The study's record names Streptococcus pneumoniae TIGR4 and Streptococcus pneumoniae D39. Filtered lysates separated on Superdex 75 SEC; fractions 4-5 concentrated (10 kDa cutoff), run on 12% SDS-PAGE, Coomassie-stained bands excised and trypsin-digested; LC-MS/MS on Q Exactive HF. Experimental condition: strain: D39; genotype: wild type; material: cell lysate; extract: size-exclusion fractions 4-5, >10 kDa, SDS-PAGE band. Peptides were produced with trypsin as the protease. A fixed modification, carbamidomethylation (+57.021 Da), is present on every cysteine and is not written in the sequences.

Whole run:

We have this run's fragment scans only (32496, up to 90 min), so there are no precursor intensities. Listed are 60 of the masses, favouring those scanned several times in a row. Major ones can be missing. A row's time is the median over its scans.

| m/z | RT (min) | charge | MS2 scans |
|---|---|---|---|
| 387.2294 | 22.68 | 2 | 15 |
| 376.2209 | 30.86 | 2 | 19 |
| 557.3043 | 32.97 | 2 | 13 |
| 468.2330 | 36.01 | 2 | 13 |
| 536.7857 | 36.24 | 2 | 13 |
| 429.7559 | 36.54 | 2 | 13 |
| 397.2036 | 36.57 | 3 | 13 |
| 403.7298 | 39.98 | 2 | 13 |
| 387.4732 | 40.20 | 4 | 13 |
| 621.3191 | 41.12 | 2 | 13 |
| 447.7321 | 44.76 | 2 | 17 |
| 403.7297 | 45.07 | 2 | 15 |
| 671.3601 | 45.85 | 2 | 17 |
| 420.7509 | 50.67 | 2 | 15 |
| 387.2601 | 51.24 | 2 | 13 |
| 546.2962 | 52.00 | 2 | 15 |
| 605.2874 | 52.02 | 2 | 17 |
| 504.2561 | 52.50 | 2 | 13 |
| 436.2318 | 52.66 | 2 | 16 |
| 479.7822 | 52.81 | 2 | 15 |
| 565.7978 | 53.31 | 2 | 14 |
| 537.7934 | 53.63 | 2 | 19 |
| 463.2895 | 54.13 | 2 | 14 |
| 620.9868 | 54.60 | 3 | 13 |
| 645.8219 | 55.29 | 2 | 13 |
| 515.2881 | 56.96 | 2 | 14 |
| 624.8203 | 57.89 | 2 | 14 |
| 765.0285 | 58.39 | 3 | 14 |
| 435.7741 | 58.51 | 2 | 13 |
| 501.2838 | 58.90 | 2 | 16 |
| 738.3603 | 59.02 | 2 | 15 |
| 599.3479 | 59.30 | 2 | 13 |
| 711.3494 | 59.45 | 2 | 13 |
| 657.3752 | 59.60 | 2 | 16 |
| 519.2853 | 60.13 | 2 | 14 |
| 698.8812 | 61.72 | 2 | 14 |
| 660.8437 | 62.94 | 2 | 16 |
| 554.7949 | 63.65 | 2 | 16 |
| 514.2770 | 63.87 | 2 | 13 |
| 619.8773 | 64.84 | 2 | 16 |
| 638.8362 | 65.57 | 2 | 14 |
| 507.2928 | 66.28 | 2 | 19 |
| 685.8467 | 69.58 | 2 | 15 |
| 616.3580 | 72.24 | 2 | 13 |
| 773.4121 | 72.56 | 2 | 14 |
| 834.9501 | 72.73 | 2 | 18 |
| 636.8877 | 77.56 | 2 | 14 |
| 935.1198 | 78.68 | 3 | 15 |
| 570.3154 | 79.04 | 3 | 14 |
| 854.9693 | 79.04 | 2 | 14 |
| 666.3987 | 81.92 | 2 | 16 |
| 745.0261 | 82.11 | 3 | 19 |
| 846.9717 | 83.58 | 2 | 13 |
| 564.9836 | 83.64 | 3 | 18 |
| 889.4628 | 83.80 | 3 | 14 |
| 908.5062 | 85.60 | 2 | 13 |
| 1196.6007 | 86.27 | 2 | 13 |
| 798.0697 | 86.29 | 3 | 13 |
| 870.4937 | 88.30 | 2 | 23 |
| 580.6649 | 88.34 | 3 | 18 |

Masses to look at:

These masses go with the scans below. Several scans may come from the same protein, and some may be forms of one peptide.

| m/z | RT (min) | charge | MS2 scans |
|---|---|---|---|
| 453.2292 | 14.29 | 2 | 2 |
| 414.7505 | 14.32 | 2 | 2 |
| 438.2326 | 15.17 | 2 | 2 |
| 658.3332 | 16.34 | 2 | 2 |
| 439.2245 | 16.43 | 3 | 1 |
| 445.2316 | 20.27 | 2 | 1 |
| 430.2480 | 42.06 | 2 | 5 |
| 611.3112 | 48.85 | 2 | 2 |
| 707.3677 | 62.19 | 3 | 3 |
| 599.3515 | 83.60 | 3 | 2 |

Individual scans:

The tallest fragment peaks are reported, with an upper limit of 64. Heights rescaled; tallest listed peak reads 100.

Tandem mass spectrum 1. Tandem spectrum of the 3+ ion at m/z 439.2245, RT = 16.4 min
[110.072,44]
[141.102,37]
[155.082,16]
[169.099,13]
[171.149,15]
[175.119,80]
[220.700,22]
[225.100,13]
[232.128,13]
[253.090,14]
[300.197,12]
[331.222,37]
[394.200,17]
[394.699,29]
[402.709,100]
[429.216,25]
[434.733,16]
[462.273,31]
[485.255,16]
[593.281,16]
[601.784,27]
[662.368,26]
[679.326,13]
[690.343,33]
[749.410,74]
Fragment ions: y1 +R 175.119 | y4 +STV 462.273 | y7 +STV 749.410 | y11++ 601.784 | y8-H2O++ 434.733 | y11-NH3++ 593.281 | H immonium 110.072
Best hit: ISNDHSTVSTVR, high, 90%
Protein: DNA repair protein RecN (recN, A0A0H2ZQS2)

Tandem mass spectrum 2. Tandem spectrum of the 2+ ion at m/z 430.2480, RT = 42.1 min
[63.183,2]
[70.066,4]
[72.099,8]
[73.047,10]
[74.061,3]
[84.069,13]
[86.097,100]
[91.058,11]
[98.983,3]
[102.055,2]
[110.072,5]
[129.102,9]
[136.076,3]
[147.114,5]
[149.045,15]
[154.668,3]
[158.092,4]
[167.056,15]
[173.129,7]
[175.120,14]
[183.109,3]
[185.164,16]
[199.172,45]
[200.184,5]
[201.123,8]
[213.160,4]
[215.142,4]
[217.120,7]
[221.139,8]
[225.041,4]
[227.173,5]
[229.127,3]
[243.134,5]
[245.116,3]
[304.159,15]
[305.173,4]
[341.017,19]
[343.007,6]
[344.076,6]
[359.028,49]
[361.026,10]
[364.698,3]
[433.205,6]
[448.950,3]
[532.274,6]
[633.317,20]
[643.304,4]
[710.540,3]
Fragment ions: y1 +R 175.120 | y2 +E 304.159 | y3 +E 433.205 | y4 +V 532.274 | y5 +T 633.317 | b2 +LL 227.173 | y1-NH3 158.092 | y6-H2O++ 364.698 | T immonium 74.061 | L/I immonium 86.097 | E immonium 102.055
Best hit: LLTVEER, very high, 98%
Protein: DNA repair protein RecN (recN, A0A0H2ZQS2)

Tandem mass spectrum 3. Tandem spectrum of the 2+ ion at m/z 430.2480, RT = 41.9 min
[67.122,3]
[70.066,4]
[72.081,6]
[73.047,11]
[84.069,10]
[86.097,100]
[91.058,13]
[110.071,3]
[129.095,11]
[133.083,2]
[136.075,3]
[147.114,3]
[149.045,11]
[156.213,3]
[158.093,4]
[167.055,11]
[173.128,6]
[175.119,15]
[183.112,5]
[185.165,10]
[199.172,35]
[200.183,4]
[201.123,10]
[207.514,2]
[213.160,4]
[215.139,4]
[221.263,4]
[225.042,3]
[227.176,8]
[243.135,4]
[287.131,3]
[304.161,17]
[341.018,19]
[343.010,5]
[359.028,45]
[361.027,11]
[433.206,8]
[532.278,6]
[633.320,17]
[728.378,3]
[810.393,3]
Same precursor as scan 2 and at about the same time. Shared peaks include scan 2's b2, y1, y2, y3, y4 and y5.
Fragment ions: y1 +R 175.119 | y2 +E 304.161 | y3 +E 433.206 | y4 +V 532.278 | y5 +T 633.320 | b2 +LL 227.176 | y1-NH3 158.093 | y2-NH3 287.131 | int. TV-CO 173.128 | int. TV-H2O 183.112 | int. TV 201.123 | int. LT 215.139 | V immonium 72.081 | L/I immonium 86.097
Best hit: LLTVEER, very high, 99%
Protein: DNA repair protein RecN (recN, A0A0H2ZQS2)

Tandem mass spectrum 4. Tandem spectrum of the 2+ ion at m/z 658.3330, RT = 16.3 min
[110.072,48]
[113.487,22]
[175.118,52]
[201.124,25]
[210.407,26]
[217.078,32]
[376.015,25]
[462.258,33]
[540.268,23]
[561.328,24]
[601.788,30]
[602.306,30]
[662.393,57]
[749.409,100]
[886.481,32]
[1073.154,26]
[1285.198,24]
The same neutral mass as scan 1, at another charge and at about the same time. Recurring here: scan 1's y1, y7 and y11++.
Fragment ions: y1 +R 175.118 | y4 +STV 462.258 | y5 +V 561.328 | y6 +T 662.393 | y7 +S 749.409 | y8 +H 886.481 | y11++ +SND 601.788 | b2 +IS 201.124 | H immonium 110.072
Best hit: ISNDHSTVSTVR, very high, 99%
Protein: DNA repair protein RecN (recN, A0A0H2ZQS2)

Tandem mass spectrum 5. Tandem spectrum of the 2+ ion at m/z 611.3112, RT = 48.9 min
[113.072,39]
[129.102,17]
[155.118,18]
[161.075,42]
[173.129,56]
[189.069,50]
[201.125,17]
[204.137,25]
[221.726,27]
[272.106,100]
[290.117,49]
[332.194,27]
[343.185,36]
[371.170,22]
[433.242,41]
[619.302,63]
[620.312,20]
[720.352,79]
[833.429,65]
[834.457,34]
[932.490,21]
Fragment ions: y2 +GK 204.137 | y4 +GA 332.194 | y5 +T 433.242 | y7 +GE 619.302 | y8 +T 720.352 | y9 +L 833.429 | y10 +V 932.490 | b2 +GM 189.069 | b3 +T 290.117 | y1-H2O 129.102 | b3-H2O 272.106 | b4-H2O 371.170 | a2 161.075 | int. TV-CO 173.129 | int. TV 201.125
Best hit: GMTVLTGETGAGK, very high, 99%
Protein: DNA repair protein RecN (recN, A0A0H2ZQS2)

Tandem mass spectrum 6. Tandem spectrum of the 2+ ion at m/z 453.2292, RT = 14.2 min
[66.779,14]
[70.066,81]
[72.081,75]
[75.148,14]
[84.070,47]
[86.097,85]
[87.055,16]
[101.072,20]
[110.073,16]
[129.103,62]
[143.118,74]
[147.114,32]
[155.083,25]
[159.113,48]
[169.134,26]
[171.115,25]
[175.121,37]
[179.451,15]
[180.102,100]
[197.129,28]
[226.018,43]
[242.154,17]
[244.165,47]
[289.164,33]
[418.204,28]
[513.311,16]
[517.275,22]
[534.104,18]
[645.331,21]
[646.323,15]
Fragment ions: y1 +R 175.121 | y2 +N 289.164 | y3 +E 418.204 | y4 +V 517.275 | y5 +Q 645.331 | b2-CH4SO 197.129 | V immonium 72.081 | L/I immonium 86.097 | N immonium 87.055 | Q immonium 101.072
Best hit: LM[+15.9949]QVENR, very high, 99%
Protein: DNA repair protein RecN (recN, A0A0H2ZQS2)

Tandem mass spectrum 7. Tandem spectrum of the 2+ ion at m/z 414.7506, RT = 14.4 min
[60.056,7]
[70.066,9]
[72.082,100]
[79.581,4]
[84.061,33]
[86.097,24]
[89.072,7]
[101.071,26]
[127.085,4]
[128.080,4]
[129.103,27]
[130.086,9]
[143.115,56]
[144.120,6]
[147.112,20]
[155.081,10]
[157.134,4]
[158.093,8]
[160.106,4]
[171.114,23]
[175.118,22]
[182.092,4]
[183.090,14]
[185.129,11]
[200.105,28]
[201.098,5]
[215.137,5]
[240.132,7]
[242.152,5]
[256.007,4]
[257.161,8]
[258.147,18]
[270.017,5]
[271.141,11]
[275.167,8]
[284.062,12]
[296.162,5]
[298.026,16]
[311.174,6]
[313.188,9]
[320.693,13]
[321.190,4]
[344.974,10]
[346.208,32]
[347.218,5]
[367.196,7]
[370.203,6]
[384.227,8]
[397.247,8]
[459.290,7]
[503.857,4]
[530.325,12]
Fragment ions: y1 +K 147.112 | y2 +Q 275.167 | y3 +A 346.208 | y4 +I 459.290 | y5 +A 530.325 | b2 +VA 171.114 | b4 +QA 370.203 | y1-H2O 129.103 | y1-NH3 130.086 | y2-H2O 257.161 | y2-NH3 258.147 | y6-NH3++ 321.190 | a2 143.115 | int. AQA 271.141 | int. QAI 313.188 | V immonium 72.082 | L/I immonium 86.097 | Q immonium 101.071
Best hit: VAQAIAQK, very high, 99%
Protein: DNA repair protein RecN (recN, A0A0H2ZQS2)

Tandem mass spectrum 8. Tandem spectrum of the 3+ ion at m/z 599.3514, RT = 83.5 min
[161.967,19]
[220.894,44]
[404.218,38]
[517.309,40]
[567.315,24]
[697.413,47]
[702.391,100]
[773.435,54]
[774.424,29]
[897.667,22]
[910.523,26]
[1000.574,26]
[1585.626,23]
Fragment ions: y4 404.218 | y5 +L 517.309 | y7 +GQ 702.391 | y8 +A 773.435 | b6 697.413 | b8 +VN 910.523 | b5-NH3 567.315
Best hit: KLEVNLVNLAGQLASAR, high, 90%
Protein: DNA repair protein RecN (recN, A0A0H2ZQS2)

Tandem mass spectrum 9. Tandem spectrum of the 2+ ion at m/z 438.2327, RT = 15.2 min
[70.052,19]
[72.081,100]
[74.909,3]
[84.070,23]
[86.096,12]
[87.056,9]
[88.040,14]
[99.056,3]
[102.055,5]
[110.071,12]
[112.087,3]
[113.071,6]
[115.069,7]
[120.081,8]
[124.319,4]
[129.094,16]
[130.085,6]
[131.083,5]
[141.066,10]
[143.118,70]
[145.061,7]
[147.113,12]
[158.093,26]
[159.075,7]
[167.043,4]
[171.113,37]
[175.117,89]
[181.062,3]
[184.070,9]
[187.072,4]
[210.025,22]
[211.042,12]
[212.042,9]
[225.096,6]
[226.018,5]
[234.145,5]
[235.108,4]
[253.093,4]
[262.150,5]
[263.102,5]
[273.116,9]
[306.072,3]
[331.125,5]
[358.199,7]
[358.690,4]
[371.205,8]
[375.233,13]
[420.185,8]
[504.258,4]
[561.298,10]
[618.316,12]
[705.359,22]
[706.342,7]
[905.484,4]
Fragment ions: y1 +R 175.117 | y2 +S 262.150 | y3 +L 375.233 | y5 +GE 561.298 | y6 +G 618.316 | y7 +S 705.359 | b2 +VA 171.113 | y1-NH3 158.093 | a2 143.118 | int. AS-H2O 141.066 | int. SG 145.061 | int. AS 159.075 | int. GE 187.072 | int. ASGG 273.116 | int. SGGE 331.125 | V immonium 72.081 | L/I immonium 86.096 | E immonium 102.055 | R-NH3 immonium 112.087
Best hit: VASGGELSR, very high, 99%
Protein: DNA repair protein RecN (recN, A0A0H2ZQS2)

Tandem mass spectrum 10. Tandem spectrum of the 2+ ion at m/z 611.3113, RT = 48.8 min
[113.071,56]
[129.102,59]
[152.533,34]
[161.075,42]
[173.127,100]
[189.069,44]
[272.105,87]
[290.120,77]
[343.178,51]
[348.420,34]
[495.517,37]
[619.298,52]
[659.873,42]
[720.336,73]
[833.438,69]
Same precursor as scan 5 and at about the same time. Recurring here: that scan's b2, b3, y7 and y9.
Fragment ions: y7 619.298 | y9 +LT 833.438 | b2 +GM 189.069 | b3 +T 290.120 | y1-H2O 129.102 | b3-H2O 272.105 | a2 161.075
Best hit: GMTVLTGETGAGK, high, 90%
Protein: DNA repair protein RecN (recN, A0A0H2ZQS2)

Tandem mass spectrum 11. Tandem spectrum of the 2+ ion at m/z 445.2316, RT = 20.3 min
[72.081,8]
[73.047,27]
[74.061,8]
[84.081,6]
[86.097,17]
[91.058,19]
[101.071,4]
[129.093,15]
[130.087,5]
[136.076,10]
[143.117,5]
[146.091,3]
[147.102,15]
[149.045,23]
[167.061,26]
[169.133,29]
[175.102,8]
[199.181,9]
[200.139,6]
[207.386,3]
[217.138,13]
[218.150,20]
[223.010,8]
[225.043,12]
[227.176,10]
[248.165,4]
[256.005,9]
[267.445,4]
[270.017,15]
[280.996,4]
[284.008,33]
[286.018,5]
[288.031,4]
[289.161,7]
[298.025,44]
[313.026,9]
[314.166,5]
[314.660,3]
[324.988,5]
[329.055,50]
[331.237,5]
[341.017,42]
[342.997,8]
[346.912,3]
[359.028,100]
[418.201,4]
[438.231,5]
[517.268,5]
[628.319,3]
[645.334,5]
Compared with scan 6, this peptide measures about 16.00 Da lighter. Recurring here: that scan's y2, y3, y4 and y5.
Fragment ions: y2 +NR 289.161 | y3 +E 418.201 | y4 +V 517.268 | y5 +Q 645.334 | y5-H2O++ 314.166 | y5-NH3++ 314.660 | a2 217.138 | V immonium 72.081 | L/I immonium 86.097 | Q immonium 101.071
Best hit: LMQVENR, high, 90%
Protein: DNA repair protein RecN (recN, A0A0H2ZQS2)

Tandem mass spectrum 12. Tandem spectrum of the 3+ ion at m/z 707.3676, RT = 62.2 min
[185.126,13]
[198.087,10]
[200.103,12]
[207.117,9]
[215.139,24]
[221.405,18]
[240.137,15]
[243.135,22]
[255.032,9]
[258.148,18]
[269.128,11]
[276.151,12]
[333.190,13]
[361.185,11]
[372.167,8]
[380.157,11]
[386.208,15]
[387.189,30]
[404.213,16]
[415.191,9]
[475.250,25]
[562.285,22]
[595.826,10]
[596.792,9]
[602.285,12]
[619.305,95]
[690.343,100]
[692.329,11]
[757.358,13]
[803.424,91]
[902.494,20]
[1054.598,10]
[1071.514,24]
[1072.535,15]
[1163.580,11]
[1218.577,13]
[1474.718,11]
Fragment ions: y2 +EK 276.151 | y3 +Q 404.213 | y4 +A 475.250 | y5 +S 562.285 | y6 +G 619.305 | y7 +A 690.343 | y8 +L 803.424 | y9 +V 902.494 | b2 +IE 243.135 | b6 757.358 | b10 1071.514 | b11 +F 1218.577 | y2-H2O 258.148 | y3-H2O 386.208 | y3-NH3 387.189 | y6-NH3 602.285 | a2 215.139 | int. LA 185.126 | int. AQ 200.103 | int. VGGF 361.185
Best hit: IEEKEQTVGGFVLAGSAQEK, very high, 99%
Protein: Co-chaperonin GroES (groES, Q04IQ2)

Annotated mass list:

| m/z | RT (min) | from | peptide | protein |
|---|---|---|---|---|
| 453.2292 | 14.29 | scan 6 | LM[+15.9949]QVENR | recN |
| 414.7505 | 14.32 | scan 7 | VAQAIAQK | recN |
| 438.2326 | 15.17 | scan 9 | VASGGELSR | recN |
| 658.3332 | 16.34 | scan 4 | ISNDHSTVSTVR | recN |
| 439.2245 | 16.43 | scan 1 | ISNDHSTVSTVR | recN |
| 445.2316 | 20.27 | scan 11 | LMQVENR | recN |
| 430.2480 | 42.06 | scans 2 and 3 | LLTVEER | recN |
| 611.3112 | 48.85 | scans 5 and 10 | GMTVLTGETGAGK | recN |
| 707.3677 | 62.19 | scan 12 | IEEKEQTVGGFVLAGSAQEK | groES |
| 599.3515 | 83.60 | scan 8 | KLEVNLVNLAGQLASAR | recN |

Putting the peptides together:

- Scans 1, 2, 3, 4, 5, 6, 7, 8, 9, 10 and 11: 7 peptides of DNA repair protein RecN (recN, A0A0H2ZQS2). These scans cover residues 23-35, 299-305, 353-369, 429-437, 468-475 and 507-525 of its 555 residues.